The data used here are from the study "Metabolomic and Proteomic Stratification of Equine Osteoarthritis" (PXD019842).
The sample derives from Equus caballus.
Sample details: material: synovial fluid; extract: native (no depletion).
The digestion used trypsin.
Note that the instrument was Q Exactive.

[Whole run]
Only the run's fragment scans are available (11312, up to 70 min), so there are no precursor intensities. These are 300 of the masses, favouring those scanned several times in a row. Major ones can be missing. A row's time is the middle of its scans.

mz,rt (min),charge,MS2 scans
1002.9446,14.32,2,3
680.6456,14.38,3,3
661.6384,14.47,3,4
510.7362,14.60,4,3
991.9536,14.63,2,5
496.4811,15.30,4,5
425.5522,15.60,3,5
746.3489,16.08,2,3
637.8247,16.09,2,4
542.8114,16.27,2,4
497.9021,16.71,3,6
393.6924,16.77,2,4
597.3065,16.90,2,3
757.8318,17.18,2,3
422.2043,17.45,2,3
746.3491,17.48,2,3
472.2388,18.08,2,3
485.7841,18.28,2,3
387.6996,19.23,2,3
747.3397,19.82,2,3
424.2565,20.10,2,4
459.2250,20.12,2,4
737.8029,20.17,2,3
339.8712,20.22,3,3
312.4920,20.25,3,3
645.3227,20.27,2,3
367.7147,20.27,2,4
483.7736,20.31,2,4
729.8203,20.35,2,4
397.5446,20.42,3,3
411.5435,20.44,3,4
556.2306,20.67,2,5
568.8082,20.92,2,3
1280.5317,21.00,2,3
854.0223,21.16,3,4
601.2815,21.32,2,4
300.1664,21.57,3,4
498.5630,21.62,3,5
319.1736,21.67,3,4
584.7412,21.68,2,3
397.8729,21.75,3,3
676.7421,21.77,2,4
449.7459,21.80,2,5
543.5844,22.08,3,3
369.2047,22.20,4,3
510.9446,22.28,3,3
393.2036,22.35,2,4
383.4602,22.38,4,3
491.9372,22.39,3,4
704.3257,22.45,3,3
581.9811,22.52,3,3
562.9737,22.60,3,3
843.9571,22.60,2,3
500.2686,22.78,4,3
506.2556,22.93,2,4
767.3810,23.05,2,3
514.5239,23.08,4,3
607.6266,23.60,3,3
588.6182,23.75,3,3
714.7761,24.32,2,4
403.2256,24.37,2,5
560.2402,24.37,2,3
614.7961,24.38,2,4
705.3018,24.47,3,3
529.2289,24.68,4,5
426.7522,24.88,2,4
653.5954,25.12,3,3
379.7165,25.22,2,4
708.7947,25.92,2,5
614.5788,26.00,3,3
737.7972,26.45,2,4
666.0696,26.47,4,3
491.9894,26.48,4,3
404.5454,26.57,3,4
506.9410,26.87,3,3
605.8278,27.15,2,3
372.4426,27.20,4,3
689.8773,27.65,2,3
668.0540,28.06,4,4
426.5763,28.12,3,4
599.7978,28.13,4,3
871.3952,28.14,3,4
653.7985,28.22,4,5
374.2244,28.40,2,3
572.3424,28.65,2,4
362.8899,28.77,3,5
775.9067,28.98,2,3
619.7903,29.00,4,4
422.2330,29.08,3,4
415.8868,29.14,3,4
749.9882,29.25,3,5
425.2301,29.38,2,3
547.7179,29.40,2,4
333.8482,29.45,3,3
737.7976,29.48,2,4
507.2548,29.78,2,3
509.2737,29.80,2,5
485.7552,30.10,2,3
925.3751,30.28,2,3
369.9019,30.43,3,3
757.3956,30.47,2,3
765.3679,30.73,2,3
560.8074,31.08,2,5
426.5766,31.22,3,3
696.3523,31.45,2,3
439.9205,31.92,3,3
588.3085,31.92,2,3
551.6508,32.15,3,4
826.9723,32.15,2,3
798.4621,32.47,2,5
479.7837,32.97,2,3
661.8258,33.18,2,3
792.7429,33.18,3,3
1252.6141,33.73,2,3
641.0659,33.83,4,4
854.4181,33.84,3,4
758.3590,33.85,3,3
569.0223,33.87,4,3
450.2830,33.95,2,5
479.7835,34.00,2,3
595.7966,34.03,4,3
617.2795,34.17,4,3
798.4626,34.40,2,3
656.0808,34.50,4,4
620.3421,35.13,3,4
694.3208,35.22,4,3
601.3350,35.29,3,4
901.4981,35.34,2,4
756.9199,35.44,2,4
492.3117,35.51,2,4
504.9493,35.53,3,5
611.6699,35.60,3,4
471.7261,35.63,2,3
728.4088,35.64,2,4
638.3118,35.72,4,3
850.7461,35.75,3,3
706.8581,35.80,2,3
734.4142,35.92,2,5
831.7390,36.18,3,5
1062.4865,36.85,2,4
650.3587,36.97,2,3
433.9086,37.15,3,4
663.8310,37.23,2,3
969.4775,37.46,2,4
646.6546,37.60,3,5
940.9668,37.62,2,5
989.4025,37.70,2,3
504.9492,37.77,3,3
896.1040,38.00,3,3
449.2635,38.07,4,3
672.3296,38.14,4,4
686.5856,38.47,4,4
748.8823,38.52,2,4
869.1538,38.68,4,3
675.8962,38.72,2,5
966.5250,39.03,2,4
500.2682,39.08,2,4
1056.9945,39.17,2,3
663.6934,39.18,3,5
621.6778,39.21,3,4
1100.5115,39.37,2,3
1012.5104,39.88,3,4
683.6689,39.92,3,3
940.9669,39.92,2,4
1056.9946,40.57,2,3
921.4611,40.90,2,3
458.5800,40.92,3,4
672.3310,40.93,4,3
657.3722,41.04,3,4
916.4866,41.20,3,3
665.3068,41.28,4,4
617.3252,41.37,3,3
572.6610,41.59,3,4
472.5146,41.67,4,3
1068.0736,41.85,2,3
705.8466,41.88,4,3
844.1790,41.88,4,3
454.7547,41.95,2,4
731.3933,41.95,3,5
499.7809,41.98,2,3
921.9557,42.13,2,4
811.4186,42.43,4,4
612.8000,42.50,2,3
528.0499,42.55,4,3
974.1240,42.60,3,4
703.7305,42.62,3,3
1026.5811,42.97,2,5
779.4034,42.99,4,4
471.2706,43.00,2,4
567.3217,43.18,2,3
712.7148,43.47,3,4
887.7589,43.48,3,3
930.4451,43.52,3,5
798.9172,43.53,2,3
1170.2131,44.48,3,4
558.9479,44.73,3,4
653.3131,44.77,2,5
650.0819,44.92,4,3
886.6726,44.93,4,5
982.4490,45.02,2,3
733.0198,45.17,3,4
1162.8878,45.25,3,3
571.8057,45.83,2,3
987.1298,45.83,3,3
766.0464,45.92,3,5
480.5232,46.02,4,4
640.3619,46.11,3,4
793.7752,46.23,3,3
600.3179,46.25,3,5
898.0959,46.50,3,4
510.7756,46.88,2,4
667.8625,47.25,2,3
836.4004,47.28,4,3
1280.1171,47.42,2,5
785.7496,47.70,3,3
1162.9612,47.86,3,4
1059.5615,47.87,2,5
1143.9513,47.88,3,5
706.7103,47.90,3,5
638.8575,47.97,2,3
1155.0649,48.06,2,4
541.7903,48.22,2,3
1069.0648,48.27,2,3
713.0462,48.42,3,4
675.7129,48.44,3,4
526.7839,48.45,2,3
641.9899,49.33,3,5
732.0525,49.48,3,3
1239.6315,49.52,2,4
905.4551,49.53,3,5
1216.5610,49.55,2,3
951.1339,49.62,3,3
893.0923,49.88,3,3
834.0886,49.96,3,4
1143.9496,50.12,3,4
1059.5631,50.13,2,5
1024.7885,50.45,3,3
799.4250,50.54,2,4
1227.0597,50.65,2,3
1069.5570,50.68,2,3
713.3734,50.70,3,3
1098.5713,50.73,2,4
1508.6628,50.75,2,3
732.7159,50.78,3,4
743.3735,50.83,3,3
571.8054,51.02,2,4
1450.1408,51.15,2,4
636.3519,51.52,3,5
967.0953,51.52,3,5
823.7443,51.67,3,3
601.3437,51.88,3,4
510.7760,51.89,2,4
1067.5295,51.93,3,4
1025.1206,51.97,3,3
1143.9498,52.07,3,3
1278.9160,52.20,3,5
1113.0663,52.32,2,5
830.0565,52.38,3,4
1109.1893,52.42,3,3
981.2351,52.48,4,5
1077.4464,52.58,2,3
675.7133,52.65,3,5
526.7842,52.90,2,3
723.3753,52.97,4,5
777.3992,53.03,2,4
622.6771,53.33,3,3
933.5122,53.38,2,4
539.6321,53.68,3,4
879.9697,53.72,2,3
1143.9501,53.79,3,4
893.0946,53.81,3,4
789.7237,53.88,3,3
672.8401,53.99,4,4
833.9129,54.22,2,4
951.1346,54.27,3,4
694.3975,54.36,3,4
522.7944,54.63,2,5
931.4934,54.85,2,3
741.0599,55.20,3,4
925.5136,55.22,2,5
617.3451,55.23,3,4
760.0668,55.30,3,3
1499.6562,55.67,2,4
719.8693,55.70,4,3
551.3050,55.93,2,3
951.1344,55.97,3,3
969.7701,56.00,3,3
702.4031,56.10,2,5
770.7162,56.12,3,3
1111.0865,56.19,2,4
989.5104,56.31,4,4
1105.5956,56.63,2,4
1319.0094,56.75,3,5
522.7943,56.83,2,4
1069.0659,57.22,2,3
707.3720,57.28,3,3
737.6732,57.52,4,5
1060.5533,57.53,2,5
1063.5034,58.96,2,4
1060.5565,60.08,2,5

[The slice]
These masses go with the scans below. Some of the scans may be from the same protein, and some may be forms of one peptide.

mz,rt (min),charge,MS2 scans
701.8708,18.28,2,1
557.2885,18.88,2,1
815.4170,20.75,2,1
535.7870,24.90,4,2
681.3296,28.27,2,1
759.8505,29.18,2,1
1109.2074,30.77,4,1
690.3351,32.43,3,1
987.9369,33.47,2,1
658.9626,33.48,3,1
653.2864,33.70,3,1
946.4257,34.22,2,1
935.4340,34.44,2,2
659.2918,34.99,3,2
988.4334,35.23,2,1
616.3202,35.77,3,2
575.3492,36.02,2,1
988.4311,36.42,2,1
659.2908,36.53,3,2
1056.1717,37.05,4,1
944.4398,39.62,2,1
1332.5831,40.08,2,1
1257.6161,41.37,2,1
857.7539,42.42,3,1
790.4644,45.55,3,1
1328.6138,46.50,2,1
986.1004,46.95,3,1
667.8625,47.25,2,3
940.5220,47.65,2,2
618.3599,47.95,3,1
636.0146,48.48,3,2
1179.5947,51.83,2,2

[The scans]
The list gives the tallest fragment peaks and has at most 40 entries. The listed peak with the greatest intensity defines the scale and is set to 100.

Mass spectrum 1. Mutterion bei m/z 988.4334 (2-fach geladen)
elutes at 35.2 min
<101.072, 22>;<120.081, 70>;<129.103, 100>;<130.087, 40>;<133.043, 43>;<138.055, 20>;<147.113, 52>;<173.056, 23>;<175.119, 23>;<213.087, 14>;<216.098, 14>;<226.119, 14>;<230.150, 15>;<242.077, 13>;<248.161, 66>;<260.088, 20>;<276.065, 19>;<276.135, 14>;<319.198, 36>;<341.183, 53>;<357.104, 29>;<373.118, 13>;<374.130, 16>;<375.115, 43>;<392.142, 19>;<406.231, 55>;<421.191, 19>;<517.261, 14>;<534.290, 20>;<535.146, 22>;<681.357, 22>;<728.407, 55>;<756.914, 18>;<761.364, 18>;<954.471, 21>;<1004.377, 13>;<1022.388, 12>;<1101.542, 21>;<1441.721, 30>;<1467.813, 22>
Candidate peptides:
1) N(+0.98)GSDC(+57.02)PDKFC(+57.02)LFQSATK	0.98
Fragment assignments:
y1-18	129.103
F immonium	120.081
y2	248.161
y4	406.231
int PDK	341.183
y1	147.113
b4	375.115
C(cam) immonium	133.043
y1-17	130.087
y3	319.198
y12	1441.721
b4-18	357.104
b2	173.056
b5	535.146
Q immonium	101.072
y6	681.357
y9	1101.542
y8	954.471
y5	534.290
b3	260.088
int FC(+57.02)L	421.191
int DC(+57.02)	276.065
int PDKFC(+57.02)L	761.364
y2-18	230.150
y5-17	517.261
int PD	213.087
int QS	216.098
int FQ	276.135
b3-18	242.077
int DC(+57.02)P	373.118
b9-18	1004.377
b9	1022.388

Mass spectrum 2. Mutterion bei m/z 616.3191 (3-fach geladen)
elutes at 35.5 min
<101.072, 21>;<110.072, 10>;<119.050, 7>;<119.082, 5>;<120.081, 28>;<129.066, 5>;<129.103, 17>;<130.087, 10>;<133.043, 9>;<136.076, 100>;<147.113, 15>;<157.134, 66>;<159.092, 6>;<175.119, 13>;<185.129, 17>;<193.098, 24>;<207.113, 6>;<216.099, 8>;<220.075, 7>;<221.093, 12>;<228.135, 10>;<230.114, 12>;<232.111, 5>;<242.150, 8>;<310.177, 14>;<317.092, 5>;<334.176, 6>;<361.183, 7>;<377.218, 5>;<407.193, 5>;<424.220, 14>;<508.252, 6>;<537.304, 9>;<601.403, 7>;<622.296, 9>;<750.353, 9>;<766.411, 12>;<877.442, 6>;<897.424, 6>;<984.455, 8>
Candidate peptides:
1) AIGYLNTGYQTQLNYK	0.90
Fragment assignments:
Y immonium	136.076
a2	157.134
int GY-28	193.098
Q immonium	101.072
y1-18	129.103
b2	185.129
y1	147.113
y2	310.177
y3	424.220
int GY	221.093
y6	766.411
int QT	230.114
y1-17	130.087
int LN	228.135
y4	537.304
int NT	216.099
b3	242.150
y7-17	877.442
int IGY	334.176
y3-17	407.193

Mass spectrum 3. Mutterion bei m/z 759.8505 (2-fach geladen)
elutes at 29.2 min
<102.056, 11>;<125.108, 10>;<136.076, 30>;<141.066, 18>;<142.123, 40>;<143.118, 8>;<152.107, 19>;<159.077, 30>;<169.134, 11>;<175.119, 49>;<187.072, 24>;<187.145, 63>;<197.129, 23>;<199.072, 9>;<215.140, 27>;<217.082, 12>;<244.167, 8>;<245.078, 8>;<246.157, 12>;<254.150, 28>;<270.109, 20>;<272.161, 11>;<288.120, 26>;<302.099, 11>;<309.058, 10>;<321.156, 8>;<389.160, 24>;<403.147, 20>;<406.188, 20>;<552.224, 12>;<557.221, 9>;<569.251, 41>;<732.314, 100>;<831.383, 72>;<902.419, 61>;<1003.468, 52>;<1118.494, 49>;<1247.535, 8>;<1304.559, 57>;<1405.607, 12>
Candidate peptides:
1) LTGEDTAVYYC(+57.02)AR	0.99
Fragment assignments:
y5	732.314
y6	831.383
a2	187.145
y7	902.419
y11	1304.559
y8	1003.468
y1	175.119
y9	1118.494
y4	569.251
Y immonium	136.076
int TG	159.077
b3-18	254.150
b2	215.140
int TGE	288.120
int GE	187.072
y3-17	389.160
b2-18	197.129
int TGE-18	270.109
int TGED	403.147
y3	406.188
int TG-18	141.066
y2	246.157
y12	1405.607
y4-17	552.224
int DT	217.082
E immonium	102.056
int GED	302.099
b3	272.161
int DT-18	199.072
int ED	245.078
a3	244.167
y10	1247.535

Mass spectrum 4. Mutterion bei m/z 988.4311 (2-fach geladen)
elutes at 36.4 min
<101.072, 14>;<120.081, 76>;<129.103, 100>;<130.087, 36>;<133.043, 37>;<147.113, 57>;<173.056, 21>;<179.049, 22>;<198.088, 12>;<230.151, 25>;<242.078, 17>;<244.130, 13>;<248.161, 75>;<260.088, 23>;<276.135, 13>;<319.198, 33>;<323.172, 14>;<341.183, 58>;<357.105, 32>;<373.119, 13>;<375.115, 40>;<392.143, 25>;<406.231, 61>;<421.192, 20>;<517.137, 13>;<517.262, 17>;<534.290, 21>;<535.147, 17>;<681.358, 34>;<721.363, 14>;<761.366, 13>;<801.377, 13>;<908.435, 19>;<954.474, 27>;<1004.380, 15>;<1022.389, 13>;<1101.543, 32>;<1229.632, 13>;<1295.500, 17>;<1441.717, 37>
Same precursor as scan 1. Recurring here: that scan's y2, y3, y4, y5, y6, y8, y9 and y12.
Candidate peptides:
1) N(+0.98)GSDC(+57.02)PDKFC(+57.02)LFQSATK	0.98
Fragment assignments:
y1-18	129.103
F immonium	120.081
y2	248.161
y4	406.231
int PDK	341.183
y1	147.113
b4	375.115
y12	1441.717
C(cam) immonium	133.043
y1-17	130.087
y6	681.358
y3	319.198
y9	1101.543
b4-18	357.105
y8	954.474
y2-18	230.151
b3	260.088
b2	173.056
y5	534.290
int FC(+57.02)L	421.192
b5	535.147
y5-17	517.262
b11	1295.500
b3-18	242.078
b9-18	1004.380
Q immonium	101.072
y12(2+)	721.363
b9	1022.389
int PDKFC(+57.02)L	761.366
int DC(+57.02)P	373.119
y13(2+)	801.377
int DK	244.130
int FQ	276.135
b5-18	517.137
y10	1229.632

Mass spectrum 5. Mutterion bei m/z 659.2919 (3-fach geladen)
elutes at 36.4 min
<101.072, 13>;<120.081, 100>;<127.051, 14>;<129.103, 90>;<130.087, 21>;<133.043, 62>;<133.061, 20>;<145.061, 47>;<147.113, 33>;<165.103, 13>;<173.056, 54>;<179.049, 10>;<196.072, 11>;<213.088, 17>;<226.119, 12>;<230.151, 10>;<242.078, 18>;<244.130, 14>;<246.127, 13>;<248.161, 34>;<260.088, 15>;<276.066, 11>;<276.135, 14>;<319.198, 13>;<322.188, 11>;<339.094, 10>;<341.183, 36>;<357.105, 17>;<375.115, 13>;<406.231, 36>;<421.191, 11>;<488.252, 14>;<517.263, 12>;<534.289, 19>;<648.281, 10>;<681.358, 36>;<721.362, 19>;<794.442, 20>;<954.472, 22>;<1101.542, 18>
The same neutral mass as scan 1, in a different charge state. The peaks in common include scan 1's y1, y2, y3, y4, y5, y6, y8 and y9.
Candidate peptides:
1) N(+0.98)GSDC(+57.02)PDKFC(+57.02)LFQSATK	0.99
Fragment assignments:
F immonium	120.081
y1-18	129.103
C(cam) immonium	133.043
b2	173.056
a2	145.061
y6	681.358
y4	406.231
y6(2+)	341.183
y2	248.161
y1	147.113
y8	954.472
y1-17	130.087
y7	794.442
y5	534.289
y12(2+)	721.362
y9	1101.542
b3-18	242.078
b4-18	357.105
int PD	213.088
b3	260.088
int FQ	276.135
int PDKF	488.252
int DK	244.130
y3	319.198
b4	375.115
Q immonium	101.072
y5-17	517.263
int DC(+57.02)	276.066
int FC(+57.02)L	421.191
int PDKFC(+57.02)	648.281
y2-18	230.151

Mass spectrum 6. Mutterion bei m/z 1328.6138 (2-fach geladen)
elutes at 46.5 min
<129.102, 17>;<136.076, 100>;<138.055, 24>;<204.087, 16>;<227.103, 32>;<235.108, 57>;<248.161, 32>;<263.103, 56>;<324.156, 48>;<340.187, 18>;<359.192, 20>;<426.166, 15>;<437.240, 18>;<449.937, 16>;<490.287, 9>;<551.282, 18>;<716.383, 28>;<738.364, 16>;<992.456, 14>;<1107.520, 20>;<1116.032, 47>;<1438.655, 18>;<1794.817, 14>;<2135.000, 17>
Candidate peptides:
1) DFYPPEINIEWQSNGQPELETK with a sodium ion in place of a proton (+21.982 Da); the site is not settled	0.40
Fragment assignments:
Y immonium	136.076
a2	235.108
b2	263.103
int PPE	324.156
y19(2+)	1116.032
int PE	227.103
y2	248.161
y3-18	359.192
y19-17(2+)	1107.520
int PEI	340.187
int PPEIN	551.282
int PPEI	437.240
y12	1438.655
y1-18	129.102
y6	738.364
b3	426.166
y15	1794.817
y4	490.287

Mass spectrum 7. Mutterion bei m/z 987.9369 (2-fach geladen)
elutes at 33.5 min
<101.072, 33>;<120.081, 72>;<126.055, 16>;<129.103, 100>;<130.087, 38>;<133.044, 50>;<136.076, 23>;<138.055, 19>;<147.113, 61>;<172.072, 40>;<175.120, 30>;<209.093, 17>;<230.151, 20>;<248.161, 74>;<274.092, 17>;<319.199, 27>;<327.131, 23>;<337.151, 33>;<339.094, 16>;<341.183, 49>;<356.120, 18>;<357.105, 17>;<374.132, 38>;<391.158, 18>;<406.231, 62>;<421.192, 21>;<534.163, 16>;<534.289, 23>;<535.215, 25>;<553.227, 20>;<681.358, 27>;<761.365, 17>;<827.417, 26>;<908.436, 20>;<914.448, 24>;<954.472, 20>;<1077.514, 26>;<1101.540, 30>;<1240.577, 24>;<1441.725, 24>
Relative to scan 4, the neutral mass is about 0.99 Da lighter. Recurring here: that scan's y2, y3, y4, y5, y6, y8, y9 and y12. Shifted by that mass: scan 4's b2 to 172.072, b4 to 374.132, b5 to 534.163.
Candidate peptides:
1) NGSDC(+57.02)PDKFC(+57.02)LFQSATK	0.99
Fragment assignments:
y1-18	129.103
y2	248.161
F immonium	120.081
y4	406.231
y1	147.113
C(cam) immonium	133.044
int PDK	341.183
b2	172.072
b4	374.132
y1-17	130.087
Q immonium	101.072
y9	1101.540
y6	681.358
y3	319.199
y12	1441.725
y5	534.289
int FC(+57.02)L	421.192
y2-18	230.151
y8	954.472
b4-18	356.120
int PDKFC(+57.02)L	761.365
b4-17	357.105
b5	534.163

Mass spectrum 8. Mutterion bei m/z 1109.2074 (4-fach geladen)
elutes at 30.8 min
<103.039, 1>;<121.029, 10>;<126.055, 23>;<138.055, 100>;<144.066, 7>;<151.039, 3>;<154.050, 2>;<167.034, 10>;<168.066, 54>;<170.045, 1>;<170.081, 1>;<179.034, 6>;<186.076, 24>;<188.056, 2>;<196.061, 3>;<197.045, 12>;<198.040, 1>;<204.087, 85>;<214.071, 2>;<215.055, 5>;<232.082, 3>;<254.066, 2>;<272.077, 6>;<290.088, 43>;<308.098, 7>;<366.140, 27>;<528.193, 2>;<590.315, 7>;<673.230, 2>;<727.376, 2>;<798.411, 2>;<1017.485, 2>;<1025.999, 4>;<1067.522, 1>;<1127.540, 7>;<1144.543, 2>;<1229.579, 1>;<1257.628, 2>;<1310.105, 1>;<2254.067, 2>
Candidate peptides:
1) SSLNQTYIC(+57.02)SVAHPASSTK plus an N-glycan near 2383 Da; its composition is open	0.90
Fragment assignments:
oxonium HexNAc fragment	138.055
oxonium HexNAc	204.087
oxonium HexNAc-2H2O	168.066
oxonium NeuGc-H2O	290.088
oxonium HexHexNAc	366.140
oxonium HexNAc-H2O	186.076
y6	590.315
Y1(2+)	1127.540
oxonium HexNAc fragment	144.066
oxonium NeuGc	308.098
Y0(2+)	1025.999
Y1	2254.067
oxonium Hex2HexNAc	528.193
y8	798.411
y11	1144.543
y7	727.376
y12	1257.628
Y3(2+)	1310.105

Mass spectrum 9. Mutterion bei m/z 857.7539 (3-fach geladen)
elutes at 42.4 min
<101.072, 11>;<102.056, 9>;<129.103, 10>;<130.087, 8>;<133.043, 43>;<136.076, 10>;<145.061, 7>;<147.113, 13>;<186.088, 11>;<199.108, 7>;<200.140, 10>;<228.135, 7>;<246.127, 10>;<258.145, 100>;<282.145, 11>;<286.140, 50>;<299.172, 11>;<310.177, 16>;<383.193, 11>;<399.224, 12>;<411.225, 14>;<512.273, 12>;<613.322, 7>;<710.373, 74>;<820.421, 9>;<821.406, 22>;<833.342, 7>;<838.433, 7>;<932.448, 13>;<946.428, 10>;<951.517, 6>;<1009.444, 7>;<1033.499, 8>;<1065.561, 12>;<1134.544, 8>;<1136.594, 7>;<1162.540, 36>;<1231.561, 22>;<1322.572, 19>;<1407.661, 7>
Candidate peptides:
1) (+57.02)-DLLFRDDTEC(+57.02)LANLQPTTTYK	0.65
2) D(+57.02)LLFRDDTEC(+57.02)LANLQPTTTYK	0.05
Fragment assignments, taking the likeliest candidate:
a2	258.145
y6	710.373
b2	286.140
C(cam) immonium	133.043
b9	1162.540
y7-17	821.406
b10	1322.572
y2	310.177
y3	411.225
y1	147.113
b7	932.448
y9	1065.561
b3	399.224
y4	512.273
int AN	186.088
Q immonium	101.072
int LAN	299.172
Y immonium	136.076
y1-18	129.103
int NL-28	200.140
y7-18	820.421
E immonium	102.056
b8	1033.499
y1-17	130.087
a9	1134.544
a1	145.061
int NL	228.135
y5	613.322
y7	838.433
y10	1136.594
int PT	199.108
y8	951.517

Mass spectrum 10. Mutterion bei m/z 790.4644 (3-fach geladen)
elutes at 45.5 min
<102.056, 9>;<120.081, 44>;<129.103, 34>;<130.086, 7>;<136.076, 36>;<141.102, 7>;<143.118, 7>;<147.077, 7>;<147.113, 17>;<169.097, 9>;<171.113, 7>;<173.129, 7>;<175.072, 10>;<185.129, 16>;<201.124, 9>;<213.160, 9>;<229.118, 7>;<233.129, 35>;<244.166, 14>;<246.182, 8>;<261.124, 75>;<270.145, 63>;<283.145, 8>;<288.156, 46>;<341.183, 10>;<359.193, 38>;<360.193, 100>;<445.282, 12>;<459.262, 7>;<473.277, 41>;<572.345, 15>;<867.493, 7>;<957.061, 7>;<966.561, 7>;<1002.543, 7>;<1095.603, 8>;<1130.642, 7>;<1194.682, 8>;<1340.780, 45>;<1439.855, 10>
Candidate peptides:
1) SSLAVPYVIVPLKTGLQEVEVK	0.90
Fragment assignments:
int VPY	360.193
b3-18	270.145
b3	288.156
y12	1340.780
int PYVI	473.277
b4	359.193
Y immonium	136.076
y1-18	129.103
y1	147.113
int PYVIV	572.345
b4-18	341.183
y13	1439.855
b2	175.072
E immonium	102.056
y2	246.182
a2	147.077
y10	1130.642
y9	1002.543
int VPYV	459.262
y1-17	130.086

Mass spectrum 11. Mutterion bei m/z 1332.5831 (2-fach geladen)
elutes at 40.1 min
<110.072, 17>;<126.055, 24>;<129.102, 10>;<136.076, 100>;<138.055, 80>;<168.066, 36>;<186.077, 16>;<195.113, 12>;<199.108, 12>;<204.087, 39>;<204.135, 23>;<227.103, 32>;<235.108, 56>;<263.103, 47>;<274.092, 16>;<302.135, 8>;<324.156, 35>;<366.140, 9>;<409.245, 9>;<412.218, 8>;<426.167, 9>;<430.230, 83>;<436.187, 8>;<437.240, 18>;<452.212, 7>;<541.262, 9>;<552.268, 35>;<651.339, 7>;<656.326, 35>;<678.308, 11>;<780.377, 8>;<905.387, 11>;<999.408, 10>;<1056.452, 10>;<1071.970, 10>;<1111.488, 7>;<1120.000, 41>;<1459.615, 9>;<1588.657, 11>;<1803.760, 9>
Candidate peptides:
1) DFYPPEIDVEWQSNEHPEPEGK, carrying a sodium ion in place of a proton (+21.982 Da) at an undetermined site	0.40
Fragment assignments:
Y immonium	136.076
y4	430.230
a2	235.108
b2	263.103
y19(2+)	1120.000
int PPE	324.156
int PPEID	552.268
int PE	227.103
y2	204.135
int PPEI	437.240
H immonium	110.072
int PE-28	199.108
int PP	195.113
y6	678.308
y13	1588.657
y1-18	129.102
y12	1459.615
b3	426.167
y4-18	412.218
int PPEIDV	651.339
y19-17(2+)	1111.488

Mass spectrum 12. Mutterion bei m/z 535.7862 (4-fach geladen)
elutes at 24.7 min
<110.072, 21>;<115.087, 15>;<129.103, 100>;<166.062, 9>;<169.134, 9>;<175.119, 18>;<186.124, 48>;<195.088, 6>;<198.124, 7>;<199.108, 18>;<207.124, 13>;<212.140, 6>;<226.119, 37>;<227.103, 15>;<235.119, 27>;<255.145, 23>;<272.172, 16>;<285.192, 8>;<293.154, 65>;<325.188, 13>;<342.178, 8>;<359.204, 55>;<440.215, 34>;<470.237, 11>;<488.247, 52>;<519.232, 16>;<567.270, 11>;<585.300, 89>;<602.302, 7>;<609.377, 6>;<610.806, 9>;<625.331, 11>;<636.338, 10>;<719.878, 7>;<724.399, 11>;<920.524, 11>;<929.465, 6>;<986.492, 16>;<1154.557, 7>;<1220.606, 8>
Candidate peptides:
1) VGKPQVDPVPHGTGSVPESPR	0.99
Fragment assignments:
a2	129.103
y5	585.300
y5(2+)	293.154
y3	359.204
y4	488.247
int GK	186.124
int PQ	226.119
int PQVD	440.215
int PH	235.119
y2-17	255.145
H immonium	110.072
int PE-28	199.108
y1	175.119
y10	986.492
y2	272.172
int PE	227.103
int PH-28	207.124
int PQV	325.188
b7	724.399
b9	920.524
y4-18	470.237
int PQVDPV	636.338
y12(2+)	610.806
y12	1220.606
b3	285.192
y3-17	342.178
b15-18(2+)	719.878
int PQ-28	198.124
y9	929.465
int HG	195.088
b6	609.377

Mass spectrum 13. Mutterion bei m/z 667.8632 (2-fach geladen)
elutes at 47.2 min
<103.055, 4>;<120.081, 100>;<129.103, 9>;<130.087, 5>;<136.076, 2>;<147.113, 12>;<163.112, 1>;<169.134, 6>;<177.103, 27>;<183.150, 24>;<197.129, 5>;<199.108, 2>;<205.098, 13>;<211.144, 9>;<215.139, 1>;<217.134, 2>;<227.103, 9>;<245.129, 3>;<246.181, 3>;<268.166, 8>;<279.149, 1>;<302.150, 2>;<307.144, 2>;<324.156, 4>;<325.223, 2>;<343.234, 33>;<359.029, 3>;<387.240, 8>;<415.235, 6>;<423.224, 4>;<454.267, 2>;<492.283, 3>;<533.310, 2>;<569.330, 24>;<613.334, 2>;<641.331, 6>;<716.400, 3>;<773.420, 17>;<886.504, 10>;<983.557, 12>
Candidate peptides:
1) GFFPLGFPEPVK	0.99
Fragment assignments:
F immonium	120.081
y3	343.234
a2	177.103
int PL-28	183.150
y5	569.330
y7	773.420
b2	205.098
y1	147.113
y9	983.557
y8	886.504
int PE	227.103
y1-18	129.103
int PL	211.144
int PLG	268.166
int PV-28	169.134
int PLGFPE	641.331
int FPLG	415.235
int PV	197.129
y1-17	130.087
int PEPV	423.224
int PEP	324.156
y6	716.400
int FP	245.129
y9(2+)	492.283
y2	246.181
int FP-28	217.134
int GFP	302.150
y3-18	325.223
int PE-28	199.108
y4-18	454.267

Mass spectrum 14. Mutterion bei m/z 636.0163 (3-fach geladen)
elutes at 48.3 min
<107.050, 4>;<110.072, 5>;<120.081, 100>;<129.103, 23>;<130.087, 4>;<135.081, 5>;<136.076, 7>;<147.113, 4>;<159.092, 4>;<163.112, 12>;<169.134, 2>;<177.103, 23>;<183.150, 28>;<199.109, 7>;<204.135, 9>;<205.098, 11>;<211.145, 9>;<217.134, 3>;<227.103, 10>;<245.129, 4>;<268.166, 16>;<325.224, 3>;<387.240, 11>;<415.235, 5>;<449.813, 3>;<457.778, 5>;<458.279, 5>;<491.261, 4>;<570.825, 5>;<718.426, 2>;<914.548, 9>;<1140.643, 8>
Compared with scan 13, this peptide measures about 571.32 Da heavier. Recurring here: scan 13's b2 and y1. Moved by the same mass: scan 13's y3 to 914.548 (y8 here), y5 to 1140.643 (y10 here).
Candidate peptides:
1) GFFPLGFPEPVKVTWGK	0.90
Fragment assignments:
F immonium	120.081
int PL-28	183.150
y1-18	129.103
a2	177.103
int PLG	268.166
b2	205.098
int PE	227.103
int PL	211.145
y8	914.548
y2	204.135
y10	1140.643
int PE-28	199.109
y8(2+) M+1	458.279
y10(2+)	570.825
int FPLG	415.235
y8(2+)	457.778
y4	491.261
int FP	245.129
y1-17	130.087
y1	147.113
W immonium	159.092
int FP-28	217.134
int PVK	325.224
y6	718.426

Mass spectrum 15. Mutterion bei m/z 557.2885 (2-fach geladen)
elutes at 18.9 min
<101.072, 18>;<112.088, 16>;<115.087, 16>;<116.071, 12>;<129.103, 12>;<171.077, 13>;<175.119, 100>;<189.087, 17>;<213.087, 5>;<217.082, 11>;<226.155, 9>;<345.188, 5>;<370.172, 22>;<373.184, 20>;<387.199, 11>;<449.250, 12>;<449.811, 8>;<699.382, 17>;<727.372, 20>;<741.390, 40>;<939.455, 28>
Candidate peptides:
1) SERPSGIPDR	0.80
Fragment assignments:
y1	175.119
y7	741.390
b9	939.455
y3-17	370.172
b3	373.184
b7	727.372
a2	189.087
a7	699.382
R-17 immonium	112.088
y8(2+)	449.250
y3	387.199
b2	217.082
int PD	213.087
a3	345.188

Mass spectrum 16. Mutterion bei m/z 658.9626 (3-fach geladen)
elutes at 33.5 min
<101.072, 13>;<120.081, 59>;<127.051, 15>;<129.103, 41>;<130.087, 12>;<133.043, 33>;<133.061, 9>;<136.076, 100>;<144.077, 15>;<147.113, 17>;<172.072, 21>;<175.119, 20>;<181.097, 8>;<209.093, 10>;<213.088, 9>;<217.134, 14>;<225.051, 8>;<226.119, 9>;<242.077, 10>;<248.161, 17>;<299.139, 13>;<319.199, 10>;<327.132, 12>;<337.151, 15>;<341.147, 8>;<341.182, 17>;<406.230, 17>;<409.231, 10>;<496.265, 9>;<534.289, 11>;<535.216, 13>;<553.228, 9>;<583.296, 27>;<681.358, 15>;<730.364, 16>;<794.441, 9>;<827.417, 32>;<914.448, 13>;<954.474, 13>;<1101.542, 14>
The same neutral mass as scan 7, at another charge and at about the same time. The peaks in common include scan 7's y1, y2, y3, y4, y5, y6, y8 and y9.
Candidate peptides:
1) NGSDC(+57.02)PDKFC(+57.02)LFQSATK	0.99
Fragment assignments:
F immonium	120.081
y1-18	129.103
C(cam) immonium	133.043
b2	172.072
y6(2+)	341.182
y4	406.230
y2	248.161
y1	147.113
a2	144.077
y6	681.358
y9	1101.542
y8	954.474
Q immonium	101.072
y1-17	130.087
y5	534.289
b3-17	242.077
y3	319.199
y7	794.441

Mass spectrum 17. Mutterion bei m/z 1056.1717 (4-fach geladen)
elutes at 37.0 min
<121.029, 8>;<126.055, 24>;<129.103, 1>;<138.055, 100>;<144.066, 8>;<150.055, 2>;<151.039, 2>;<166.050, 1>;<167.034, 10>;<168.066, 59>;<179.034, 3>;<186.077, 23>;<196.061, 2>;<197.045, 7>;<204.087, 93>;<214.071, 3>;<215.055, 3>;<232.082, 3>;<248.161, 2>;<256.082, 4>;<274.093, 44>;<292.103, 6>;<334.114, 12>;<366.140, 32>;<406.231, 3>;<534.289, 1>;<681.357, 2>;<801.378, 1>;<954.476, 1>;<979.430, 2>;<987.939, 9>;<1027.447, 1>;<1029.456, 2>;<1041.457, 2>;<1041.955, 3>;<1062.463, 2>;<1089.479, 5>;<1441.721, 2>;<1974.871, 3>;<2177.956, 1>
Candidate peptides:
1) N(+2245.80)GSDC(+57.02)PDKFC(+57.02)LFQSATK via the M+1 peak	0.90
Fragment assignments:
oxonium HexNAc fragment	138.055
oxonium HexNAc	204.087
oxonium HexNAc-2H2O	168.066
oxonium NeuAc-H2O	274.093
oxonium HexHexNAc	366.140
oxonium HexNAc-H2O	186.077
Y0(2+)	987.939
oxonium HexNAc fragment	144.066
oxonium NeuAc	292.103
Y1(2+)	1089.479
Y0	1974.871
y4	406.231
y2	248.161
y6	681.357
y12	1441.721
Y1	2177.956
y13(2+)	801.378
y8	954.476
y1-18	129.103
y5	534.289

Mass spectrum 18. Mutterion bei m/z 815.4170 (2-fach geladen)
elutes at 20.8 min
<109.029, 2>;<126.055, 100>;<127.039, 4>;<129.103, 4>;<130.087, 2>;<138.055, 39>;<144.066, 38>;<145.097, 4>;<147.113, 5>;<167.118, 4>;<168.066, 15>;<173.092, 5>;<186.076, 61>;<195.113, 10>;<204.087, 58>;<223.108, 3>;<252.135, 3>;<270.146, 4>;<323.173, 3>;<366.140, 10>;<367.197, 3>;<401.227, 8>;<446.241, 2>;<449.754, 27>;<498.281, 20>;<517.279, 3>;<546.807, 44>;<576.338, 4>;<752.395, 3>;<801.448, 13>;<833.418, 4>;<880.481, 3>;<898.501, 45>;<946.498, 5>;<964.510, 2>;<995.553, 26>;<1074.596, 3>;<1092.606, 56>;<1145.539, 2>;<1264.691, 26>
Candidate peptides:
1) TAPPPPGASQTIK + O-linked sugar of composition HexNAc1Hex1 (+365.132 Da) (site open)	0.90
Fragment assignments:
oxonium HexNAc-H2O	186.076
oxonium HexNAc	204.087
y11	1092.606
y9	898.501
y11(2+)	546.807
oxonium HexNAc fragment	138.055
oxonium HexNAc fragment	144.066
y9(2+)	449.754
y10	995.553
Y0	1264.691
y10(2+)	498.281
oxonium HexNAc-2H2O	168.066
y8	801.448
oxonium HexHexNAc	366.140
int PP	195.113
y8(2+)	401.227
y1	147.113
b2	173.092
int PP-28	167.118
b3	270.146
y5	576.338
a2	145.097
y1-18	129.103
b4	367.197
int PPPPGA	517.279
int PPGA	323.173
y11-18	1074.596
b3-18	252.135
y1-17	130.087
b5-18	446.241

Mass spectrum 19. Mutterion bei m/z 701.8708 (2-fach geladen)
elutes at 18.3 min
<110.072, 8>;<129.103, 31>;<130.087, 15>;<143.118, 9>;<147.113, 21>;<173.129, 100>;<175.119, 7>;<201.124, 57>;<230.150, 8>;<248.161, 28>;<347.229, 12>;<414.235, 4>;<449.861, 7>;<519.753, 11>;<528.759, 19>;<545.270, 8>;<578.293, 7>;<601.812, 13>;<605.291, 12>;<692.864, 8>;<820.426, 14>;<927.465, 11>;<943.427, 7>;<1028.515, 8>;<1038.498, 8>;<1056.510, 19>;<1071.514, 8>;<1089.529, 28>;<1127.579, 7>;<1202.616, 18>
Candidate peptides:
1) TVIGPDGHKEVTK plus a sodium ion in place of a proton (+21.982 Da), site not determined	0.90
Fragment assignments:
a2	173.129
b2	201.124
y1-18	129.103
y2	248.161
y10	1089.529
y1	147.113
b10	1056.510
b10(2+)	528.759
y11	1202.616
y1-17	130.087
y11(2+)	601.812
y3	347.229
b6	605.291
b10-18(2+)	519.753
b9	927.465
parent-18(2+)	692.864
y10(2+)	545.270
y2-18	230.150
b10-18	1038.498
y10-18	1071.514
H immonium	110.072
a10	1028.515
b11(2+)	578.293

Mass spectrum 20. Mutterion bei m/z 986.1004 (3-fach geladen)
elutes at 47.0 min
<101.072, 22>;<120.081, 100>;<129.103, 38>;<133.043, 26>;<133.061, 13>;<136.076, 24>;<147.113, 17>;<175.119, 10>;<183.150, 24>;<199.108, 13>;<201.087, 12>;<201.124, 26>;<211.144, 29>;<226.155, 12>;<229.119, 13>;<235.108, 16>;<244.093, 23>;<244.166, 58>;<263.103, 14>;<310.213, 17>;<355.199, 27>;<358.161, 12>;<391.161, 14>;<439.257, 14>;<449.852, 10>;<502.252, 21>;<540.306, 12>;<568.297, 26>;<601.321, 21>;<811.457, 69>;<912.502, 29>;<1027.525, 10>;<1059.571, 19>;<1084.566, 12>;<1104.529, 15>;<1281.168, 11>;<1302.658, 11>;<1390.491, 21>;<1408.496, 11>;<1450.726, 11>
Candidate peptides: no confident match

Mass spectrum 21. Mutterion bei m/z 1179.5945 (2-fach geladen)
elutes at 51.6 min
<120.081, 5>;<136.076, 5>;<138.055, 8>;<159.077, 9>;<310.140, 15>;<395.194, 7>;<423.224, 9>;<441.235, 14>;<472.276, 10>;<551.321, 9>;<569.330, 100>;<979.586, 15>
Candidate peptides:
1) GTEAAGTTMWEIMPISLPPDLK	0.60
Fragment assignments:
y5	569.330
y9	979.586
int PPD	310.140
y4	472.276
y5-18	551.321
b2	159.077
int LPPD	423.224

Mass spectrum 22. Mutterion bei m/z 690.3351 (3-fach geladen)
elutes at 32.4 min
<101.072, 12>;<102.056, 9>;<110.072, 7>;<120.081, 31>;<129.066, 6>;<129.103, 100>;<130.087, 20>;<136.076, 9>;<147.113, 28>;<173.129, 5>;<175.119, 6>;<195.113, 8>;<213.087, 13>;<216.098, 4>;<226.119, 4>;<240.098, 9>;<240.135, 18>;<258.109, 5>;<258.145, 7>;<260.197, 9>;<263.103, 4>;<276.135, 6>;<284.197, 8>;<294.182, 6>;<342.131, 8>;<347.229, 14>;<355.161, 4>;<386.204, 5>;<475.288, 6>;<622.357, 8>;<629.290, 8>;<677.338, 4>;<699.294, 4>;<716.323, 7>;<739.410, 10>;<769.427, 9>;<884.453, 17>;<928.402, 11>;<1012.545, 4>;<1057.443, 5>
Candidate peptides:
1) KEQQDSPDEKDFFQSLK	0.99
Fragment assignments:
y1-18	129.103
F immonium	120.081
y1	147.113
y1-17	130.087
b2-18	240.135
y7	884.453
y3	347.229
int PD	213.087
Q immonium	101.072
b8	928.402
E immonium	102.056
y6	769.427
int EQ-18	240.098
y2	260.197
b5	629.290
y5	622.357
int PDE	342.131
b6	716.323
b2	258.145
y4	475.288
int FQ	276.135
b3	386.204
int EQ	258.109
b9	1057.443
y11(2+)	677.338
int DF	263.103
int QS	216.098
b6-17	699.294
y8	1012.545

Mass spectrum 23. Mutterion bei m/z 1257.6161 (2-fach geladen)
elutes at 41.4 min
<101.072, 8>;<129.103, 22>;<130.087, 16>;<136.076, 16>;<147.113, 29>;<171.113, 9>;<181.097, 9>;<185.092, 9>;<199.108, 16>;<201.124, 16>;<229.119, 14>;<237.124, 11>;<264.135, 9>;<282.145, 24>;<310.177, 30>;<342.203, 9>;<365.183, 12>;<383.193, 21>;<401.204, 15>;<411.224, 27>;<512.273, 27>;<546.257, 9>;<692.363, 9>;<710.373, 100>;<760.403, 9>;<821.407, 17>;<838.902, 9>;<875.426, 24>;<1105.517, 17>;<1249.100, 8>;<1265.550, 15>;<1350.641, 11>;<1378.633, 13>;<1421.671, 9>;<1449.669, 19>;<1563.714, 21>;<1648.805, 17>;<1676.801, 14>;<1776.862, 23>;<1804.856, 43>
Candidate peptides:
1) DLLFRDDTEC(+57.02)LANLQPTTTYK	0.99
Fragment assignments:
y6	710.373
b15	1804.856
y2	310.177
y1	147.113
y4	512.273
y3	411.224
b7	875.426
a15	1776.862
y1-18	129.103
b13	1563.714
b12	1449.669
b9	1105.517
y7-17	821.407
a14	1648.805
a2	201.124
int PT	199.108
Y immonium	136.076
y1-17	130.087
b10	1265.550
int PTTT	401.204
b14	1676.801
b2	229.119
b11	1378.633
a11	1350.641
b3	342.203
int PT-18	181.097
b6	760.403
a12	1421.671
int PT-28	171.113
b14(2+)	838.902
y6-18	692.363
Q immonium	101.072
parent-17(2+)	1249.100

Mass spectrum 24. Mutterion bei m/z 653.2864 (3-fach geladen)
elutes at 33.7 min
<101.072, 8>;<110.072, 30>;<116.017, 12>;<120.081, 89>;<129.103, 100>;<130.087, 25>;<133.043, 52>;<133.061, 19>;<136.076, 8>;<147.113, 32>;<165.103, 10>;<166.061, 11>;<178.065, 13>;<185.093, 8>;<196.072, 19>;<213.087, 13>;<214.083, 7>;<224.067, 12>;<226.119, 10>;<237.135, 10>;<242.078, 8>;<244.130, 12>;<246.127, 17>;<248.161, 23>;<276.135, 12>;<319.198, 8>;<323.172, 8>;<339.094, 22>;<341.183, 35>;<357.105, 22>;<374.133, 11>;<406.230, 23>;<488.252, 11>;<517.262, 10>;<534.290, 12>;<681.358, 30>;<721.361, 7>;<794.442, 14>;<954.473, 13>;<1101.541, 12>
Against scan 7, the neutral mass is about 17.02 Da lighter. Shared peaks include scan 7's y1, y2, y3, y4, y5, y6, y8 and y9. Shifted by that mass: scan 7's b4 to 357.105.
Candidate peptides:
1) N(-17.03)GSDC(+57.02)PDKFC(+57.02)LFQSATK	0.70
Fragment assignments:
y1-18	129.103
F immonium	120.081
C(cam) immonium	133.043
y6(2+)	341.183
y1	147.113
y6	681.358
y1-17	130.087
y2	248.161
y4	406.230
b4-18	339.094
b4	357.105
y7	794.442
y8	954.473
int PD	213.087
y9	1101.541
y5	534.290
int DK	244.130
b3-18	224.067
int FQ	276.135
int PDKF	488.252
y5-17	517.262
b3	242.078
int PD-28	185.093
y3	319.198
Q immonium	101.072
a3	214.083
y12(2+)	721.361

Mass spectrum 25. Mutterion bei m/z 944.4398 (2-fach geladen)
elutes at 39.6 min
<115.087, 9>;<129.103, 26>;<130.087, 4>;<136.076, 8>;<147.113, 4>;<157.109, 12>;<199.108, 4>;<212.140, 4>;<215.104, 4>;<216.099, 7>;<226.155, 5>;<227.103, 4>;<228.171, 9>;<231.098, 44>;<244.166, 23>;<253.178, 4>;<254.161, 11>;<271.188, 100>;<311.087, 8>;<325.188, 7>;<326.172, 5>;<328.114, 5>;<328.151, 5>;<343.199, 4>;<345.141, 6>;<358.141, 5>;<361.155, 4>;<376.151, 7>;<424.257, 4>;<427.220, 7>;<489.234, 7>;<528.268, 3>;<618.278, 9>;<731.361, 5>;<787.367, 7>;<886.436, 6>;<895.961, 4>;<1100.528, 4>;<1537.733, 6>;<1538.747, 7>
Candidate peptides:
1) TPEVTC(+57.02)VVVDVSQENPD	0.99
Fragment assignments:
y2	231.098
b7	787.367
b4	427.220
y3	345.141
b8	886.436
int PEV	326.172
b3	328.151
y3-17	328.114
int VTC(+57.02)	361.155
b2	199.108
b10	1100.528
b5	528.268

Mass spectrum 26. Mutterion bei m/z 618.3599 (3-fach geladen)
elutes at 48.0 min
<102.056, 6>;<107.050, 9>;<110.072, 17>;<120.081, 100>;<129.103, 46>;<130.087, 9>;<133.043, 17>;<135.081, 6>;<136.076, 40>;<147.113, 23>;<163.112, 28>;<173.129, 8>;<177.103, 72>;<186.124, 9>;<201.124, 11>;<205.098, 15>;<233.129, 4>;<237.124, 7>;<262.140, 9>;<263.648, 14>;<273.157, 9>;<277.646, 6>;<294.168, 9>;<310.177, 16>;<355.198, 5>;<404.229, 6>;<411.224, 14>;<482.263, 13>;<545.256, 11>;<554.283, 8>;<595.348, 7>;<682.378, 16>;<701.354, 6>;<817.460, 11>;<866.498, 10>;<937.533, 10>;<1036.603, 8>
Candidate peptides:
1) GFGGLSGKIVAALSIATYK	0.99
Fragment assignments:
F immonium	120.081
a2	177.103
y1-18	129.103
Y immonium	136.076
y1	147.113
y6	682.378
y2	310.177
b2	205.098
y3	411.224
y4	482.263
int LS	201.124
b9	817.460
y8	866.498
y9	937.533
y1-17	130.087
int GK	186.124
int SGK	273.157
y10	1036.603
int LS-28	173.129
y5	595.348

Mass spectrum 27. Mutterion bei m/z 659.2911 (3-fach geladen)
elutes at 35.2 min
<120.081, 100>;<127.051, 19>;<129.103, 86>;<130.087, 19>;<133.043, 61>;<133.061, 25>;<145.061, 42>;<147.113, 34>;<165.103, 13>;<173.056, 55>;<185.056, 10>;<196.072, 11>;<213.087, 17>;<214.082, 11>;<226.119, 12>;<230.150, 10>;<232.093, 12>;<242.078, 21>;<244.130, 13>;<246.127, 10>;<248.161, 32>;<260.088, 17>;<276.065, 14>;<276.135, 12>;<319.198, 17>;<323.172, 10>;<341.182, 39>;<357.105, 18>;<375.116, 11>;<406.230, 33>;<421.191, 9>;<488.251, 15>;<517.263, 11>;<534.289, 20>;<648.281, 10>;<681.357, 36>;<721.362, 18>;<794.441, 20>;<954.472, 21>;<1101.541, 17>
The same neutral mass as scan 1, at another charge and at about the same time. Shared peaks include that scan's y1, y2, y3, y4, y5, y6, y8 and y9.
Candidate peptides:
1) N(+0.98)GSDC(+57.02)PDKFC(+57.02)LFQSATK	0.99
Fragment assignments:
F immonium	120.081
y1-18	129.103
C(cam) immonium	133.043
b2	173.056
a2	145.061
y6(2+)	341.182
y6	681.357
y1	147.113
y4	406.230
y2	248.161
y8	954.472
b3-18	242.078
y5	534.289
y7	794.441
y1-17	130.087
b4-18	357.105
y12(2+)	721.362
y9	1101.541
int PD	213.087
b3	260.088
y3	319.198
int PDKF	488.251
int DC(+57.02)	276.065
int DK	244.130
int FQ	276.135
a3	232.093
b4	375.116
y5-17	517.263
y2-18	230.150
int PDKFC(+57.02)	648.281
int FC(+57.02)L	421.191

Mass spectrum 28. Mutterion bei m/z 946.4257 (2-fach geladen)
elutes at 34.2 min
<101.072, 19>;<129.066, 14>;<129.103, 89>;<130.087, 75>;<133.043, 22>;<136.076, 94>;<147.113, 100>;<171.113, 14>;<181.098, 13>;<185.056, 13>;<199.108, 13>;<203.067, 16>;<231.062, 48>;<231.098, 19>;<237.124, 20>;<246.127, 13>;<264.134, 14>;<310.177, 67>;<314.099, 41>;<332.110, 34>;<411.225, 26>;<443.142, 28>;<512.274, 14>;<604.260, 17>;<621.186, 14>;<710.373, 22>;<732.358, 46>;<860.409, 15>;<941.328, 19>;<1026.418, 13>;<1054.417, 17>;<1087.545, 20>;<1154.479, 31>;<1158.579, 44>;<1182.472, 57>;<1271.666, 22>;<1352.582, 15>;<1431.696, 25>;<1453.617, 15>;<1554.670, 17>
Candidate peptides: none found

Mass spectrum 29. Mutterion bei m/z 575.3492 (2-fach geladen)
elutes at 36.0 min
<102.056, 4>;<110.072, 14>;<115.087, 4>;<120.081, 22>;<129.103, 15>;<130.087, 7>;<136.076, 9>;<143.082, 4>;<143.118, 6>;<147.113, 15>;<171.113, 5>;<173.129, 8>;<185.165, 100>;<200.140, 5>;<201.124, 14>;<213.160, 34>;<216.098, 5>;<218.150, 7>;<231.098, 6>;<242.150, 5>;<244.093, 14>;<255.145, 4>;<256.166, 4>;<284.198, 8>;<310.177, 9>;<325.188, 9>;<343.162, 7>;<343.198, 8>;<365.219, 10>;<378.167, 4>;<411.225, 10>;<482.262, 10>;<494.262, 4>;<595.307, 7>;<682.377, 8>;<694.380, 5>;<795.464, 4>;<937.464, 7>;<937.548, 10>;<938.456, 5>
Relative to scan 26, the neutral mass is about 703.37 Da lighter. Recurring here: scan 26's y1, y2, y3, y4 and y6.
Candidate peptides:
1) IVAALSIATYK	0.99
Fragment assignments:
a2	185.165
b2	213.160
y1	147.113
y1-18	129.103
int LS	201.124
y3	411.225
y4	482.262
Y immonium	136.076
y2	310.177
b3	284.198
y6	682.377
int AALS	343.198
int LS-28	173.129
y1-17	130.087
int VA-28	143.118
int VA	171.113
int VAA	242.150
int AAL	256.166
int AA-28	115.087
y7	795.464
int AA	143.082

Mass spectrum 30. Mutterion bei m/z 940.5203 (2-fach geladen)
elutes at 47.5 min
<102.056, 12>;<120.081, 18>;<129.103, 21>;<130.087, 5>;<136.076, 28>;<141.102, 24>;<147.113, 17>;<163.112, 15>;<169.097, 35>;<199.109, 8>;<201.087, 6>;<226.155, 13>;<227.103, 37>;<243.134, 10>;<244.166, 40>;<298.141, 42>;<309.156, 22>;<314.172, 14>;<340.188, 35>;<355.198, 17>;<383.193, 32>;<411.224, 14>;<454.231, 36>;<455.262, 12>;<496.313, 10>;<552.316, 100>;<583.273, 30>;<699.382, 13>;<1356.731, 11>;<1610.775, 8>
Candidate peptides:
1) APELLGGPSVFIFPPNPK	0.99
Fragment assignments:
y5	552.316
b3	298.141
y2	244.166
int PE	227.103
b2	169.097
int PEL	340.188
a2	141.102
int PPN	309.156
y1-18	129.103
F immonium	120.081
y1	147.113
b4	411.224
y6	699.382
y2-18	226.155
E immonium	102.056
y4	455.262
y13	1356.731
int EL	243.134
int PE-28	199.109
y1-17	130.087

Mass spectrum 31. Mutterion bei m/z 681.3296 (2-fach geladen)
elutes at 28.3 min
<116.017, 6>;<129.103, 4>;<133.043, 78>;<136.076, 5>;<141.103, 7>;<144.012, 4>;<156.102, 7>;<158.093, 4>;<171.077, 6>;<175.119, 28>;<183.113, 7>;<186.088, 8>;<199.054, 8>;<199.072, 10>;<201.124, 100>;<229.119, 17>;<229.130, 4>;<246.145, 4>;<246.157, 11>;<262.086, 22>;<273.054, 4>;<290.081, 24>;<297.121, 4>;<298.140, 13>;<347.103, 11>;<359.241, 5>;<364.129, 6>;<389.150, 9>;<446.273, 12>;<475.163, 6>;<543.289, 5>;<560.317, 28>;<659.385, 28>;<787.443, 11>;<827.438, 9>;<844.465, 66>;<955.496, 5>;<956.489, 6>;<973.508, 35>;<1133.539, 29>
Candidate peptides:
1) DIC(+57.02)EGQVNSLAR	0.99
Fragment assignments:
a2	201.124
C(cam) immonium	133.043
y8	844.465
y9	973.508
y10	1133.539
y5	560.317
y1	175.119
y6	659.385
int C(+57.02)E	290.081
int C(+57.02)E-28	262.086
b2	229.119
y4	446.273
y2	246.157
int C(+57.02)EG	347.103
y7	787.443
y8-17	827.438
b3	389.150
int GQ	186.088
int C(+57.02)EGQ	475.163
y9-17	956.489
y3	359.241
y9-18	955.496
y5-17	543.289
y2-17	229.130
y1-17	158.093

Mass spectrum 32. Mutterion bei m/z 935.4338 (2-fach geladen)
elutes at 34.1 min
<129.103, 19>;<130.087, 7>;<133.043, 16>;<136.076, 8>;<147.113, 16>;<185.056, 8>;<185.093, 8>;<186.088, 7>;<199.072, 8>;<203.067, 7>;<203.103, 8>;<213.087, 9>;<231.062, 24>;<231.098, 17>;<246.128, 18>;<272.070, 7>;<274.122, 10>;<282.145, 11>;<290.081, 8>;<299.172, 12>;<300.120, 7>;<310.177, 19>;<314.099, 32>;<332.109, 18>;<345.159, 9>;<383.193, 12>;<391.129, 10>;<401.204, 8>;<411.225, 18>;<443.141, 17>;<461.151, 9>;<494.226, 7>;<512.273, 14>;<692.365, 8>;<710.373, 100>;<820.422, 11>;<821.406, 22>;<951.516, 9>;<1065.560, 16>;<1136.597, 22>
Relative to scan 23, the neutral mass is about 644.36 Da lighter. The peaks in common include that scan's y1, y2, y3, y4 and y6. Moved by the same mass: scan 23's b7 to 231.062 (b2 here), b9 to 461.151 (b4 here).
Candidate peptides:
1) DDTEC(+57.02)LANLQPTTTYK	0.99
Fragment assignments:
y6	710.373
b3-18	314.099
b2	231.062
y10	1136.597
y7-17	821.406
y2	310.177
y1-18	129.103
b3	332.109
y3	411.225
int C(+57.02)L-28	246.128
b4-18	443.141
int TE	231.098
C(cam) immonium	133.043
y1	147.113
y9	1065.560
y4	512.273
int LAN	299.172
y7-18	820.422
int C(+57.02)L	274.122
int TEC(+57.02)	391.129
b4	461.151
int C(+57.02)LA	345.159
int TE-18	213.087
y8	951.516
int EC(+57.02)	290.081
y6-18	692.365
int PTTT	401.204
int TT-18	185.093
int TT	203.103
Y immonium	136.076
a2	203.067
int AN	186.088
y1-17	130.087
int EC(+57.02)-18	272.070

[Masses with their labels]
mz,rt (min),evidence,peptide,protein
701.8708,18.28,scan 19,TVIGPDGHKEVTK with a sodium ion in place of a proton (+21.982 Da); the site is not settled,FGA
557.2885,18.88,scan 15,SERPSGIPDR (uncertain),"a variant or close relative of IGL, if the peptide is right"
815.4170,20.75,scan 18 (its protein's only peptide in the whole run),TAPPPPGASQTIK with O-linked sugar of composition HexNAc1Hex1 (+365.132 Da); the site is not settled,Uncharacterized protein (A0A9L0SX36) (rests on one peptide)
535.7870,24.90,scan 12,VGKPQVDPVPHGTGSVPESPR,FGA
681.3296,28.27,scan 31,DIC(+57.02)EGQVNSLAR,Complement C3 (A0A9L0RG95)
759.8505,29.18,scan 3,LTGEDTAVYYC(+57.02)AR,IGHM
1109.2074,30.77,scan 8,"SSLNQTYIC(+57.02)SVAHPASSTK with an N-glycan of about 2383 Da, composition not settled",IGHM
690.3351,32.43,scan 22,KEQQDSPDEKDFFQSLK,SERPINF2
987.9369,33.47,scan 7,NGSDC(+57.02)PDKFC(+57.02)LFQSATK,Transferrin (O97677)
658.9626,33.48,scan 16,NGSDC(+57.02)PDKFC(+57.02)LFQSATK,Transferrin (O97677)
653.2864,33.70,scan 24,N(-17.03)GSDC(+57.02)PDKFC(+57.02)LFQSATK (uncertain),"Transferrin (O97677), if the peptide is right"
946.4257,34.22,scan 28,no label,-
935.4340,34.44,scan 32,DDTEC(+57.02)LANLQPTTTYK,Transferrin (O97677)
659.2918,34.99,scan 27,N(+0.98)GSDC(+57.02)PDKFC(+57.02)LFQSATK,Transferrin (O97677)
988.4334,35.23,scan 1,N(+0.98)GSDC(+57.02)PDKFC(+57.02)LFQSATK,Transferrin (O97677)
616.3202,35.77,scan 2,AIGYLNTGYQTQLNYK,A2M
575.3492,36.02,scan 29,IVAALSIATYK,SMB domain-containing protein (F6VTD3)
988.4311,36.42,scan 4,N(+0.98)GSDC(+57.02)PDKFC(+57.02)LFQSATK,Transferrin (O97677)
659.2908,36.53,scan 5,N(+0.98)GSDC(+57.02)PDKFC(+57.02)LFQSATK,Transferrin (O97677)
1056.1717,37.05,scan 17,N(+2245.80)GSDC(+57.02)PDKFC(+57.02)LFQSATK via the M+1 peak,Transferrin (O97677)
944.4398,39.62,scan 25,TPEVTC(+57.02)VVVDVSQENPD,IGHM
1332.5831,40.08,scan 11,"DFYPPEIDVEWQSNEHPEPEGK, carrying a sodium ion in place of a proton (+21.982 Da) at an undetermined site (only a guess)","IGHM, if the peptide is right"
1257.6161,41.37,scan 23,DLLFRDDTEC(+57.02)LANLQPTTTYK,Transferrin (O97677)
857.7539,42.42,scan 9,(+57.02)-DLLFRDDTEC(+57.02)LANLQPTTTYK (uncertain),"Transferrin (O97677), if the peptide is right"
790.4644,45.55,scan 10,SSLAVPYVIVPLKTGLQEVEVK,Complement C3 (A0A9L0RG95)
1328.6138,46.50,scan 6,"DFYPPEINIEWQSNGQPELETK plus a sodium ion in place of a proton (+21.982 Da), site not determined (only a guess)","IGHM, if the peptide is right"
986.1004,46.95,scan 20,no label,-
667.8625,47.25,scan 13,GFFPLGFPEPVK,Ig-like domain-containing protein (H9GZV1)
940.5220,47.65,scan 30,APELLGGPSVFIFPPNPK,IGHM
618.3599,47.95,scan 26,GFGGLSGKIVAALSIATYK,SMB domain-containing protein (F6VTD3)
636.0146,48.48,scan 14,GFFPLGFPEPVKVTWGK,Ig-like domain-containing protein (H9GZV1)
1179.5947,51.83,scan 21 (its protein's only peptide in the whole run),GTEAAGTTMWEIMPISLPPDLK (uncertain),"SERPINA1, if the peptide is right (rests on one peptide)"

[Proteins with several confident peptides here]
- Scans 1, 4, 5, 7, 16, 17, 23, 27 and 32: 3 peptides of Transferrin (O97677). These scans cover residues 6-43 of its 53 residues. Scans 9 and 24 may belong here too.
- Scans 3 and 8: 2 peptides of Immunoglobulin heavy constant mu (IGHM, H9GZQ9). These scans cover residues 104-116 and 203-221 of its 525 residues. Scan 11 may belong here too.
- Scans 10 and 31: 2 peptides of Complement C3 (C3, A0A9L0RG95). These scans cover residues 965-986 and 1229-1240 of its 1736 residues.
- Scans 12 and 19: 2 peptides of Fibrinogen alpha chain (FGA, A0A3Q2HTG2). These scans cover residues 264-284 and 574-586 of its 733 residues.
- Scans 13 and 14: 2 peptides of Ig-like domain-containing protein (H9GZV1). These scans cover residues 46-62 of its 362 residues.
- Scans 25 and 30: 2 peptides of Immunoglobulin heavy constant mu (IGHM, A0A3Q2I9S7). These scans cover residues 147-164 and 172-188 of its 453 residues. Scan 6 may belong here too.
- Scans 26 and 29: 2 peptides of SMB domain-containing protein (F6VTD3). These scans cover residues 201-219 of its 374 residues.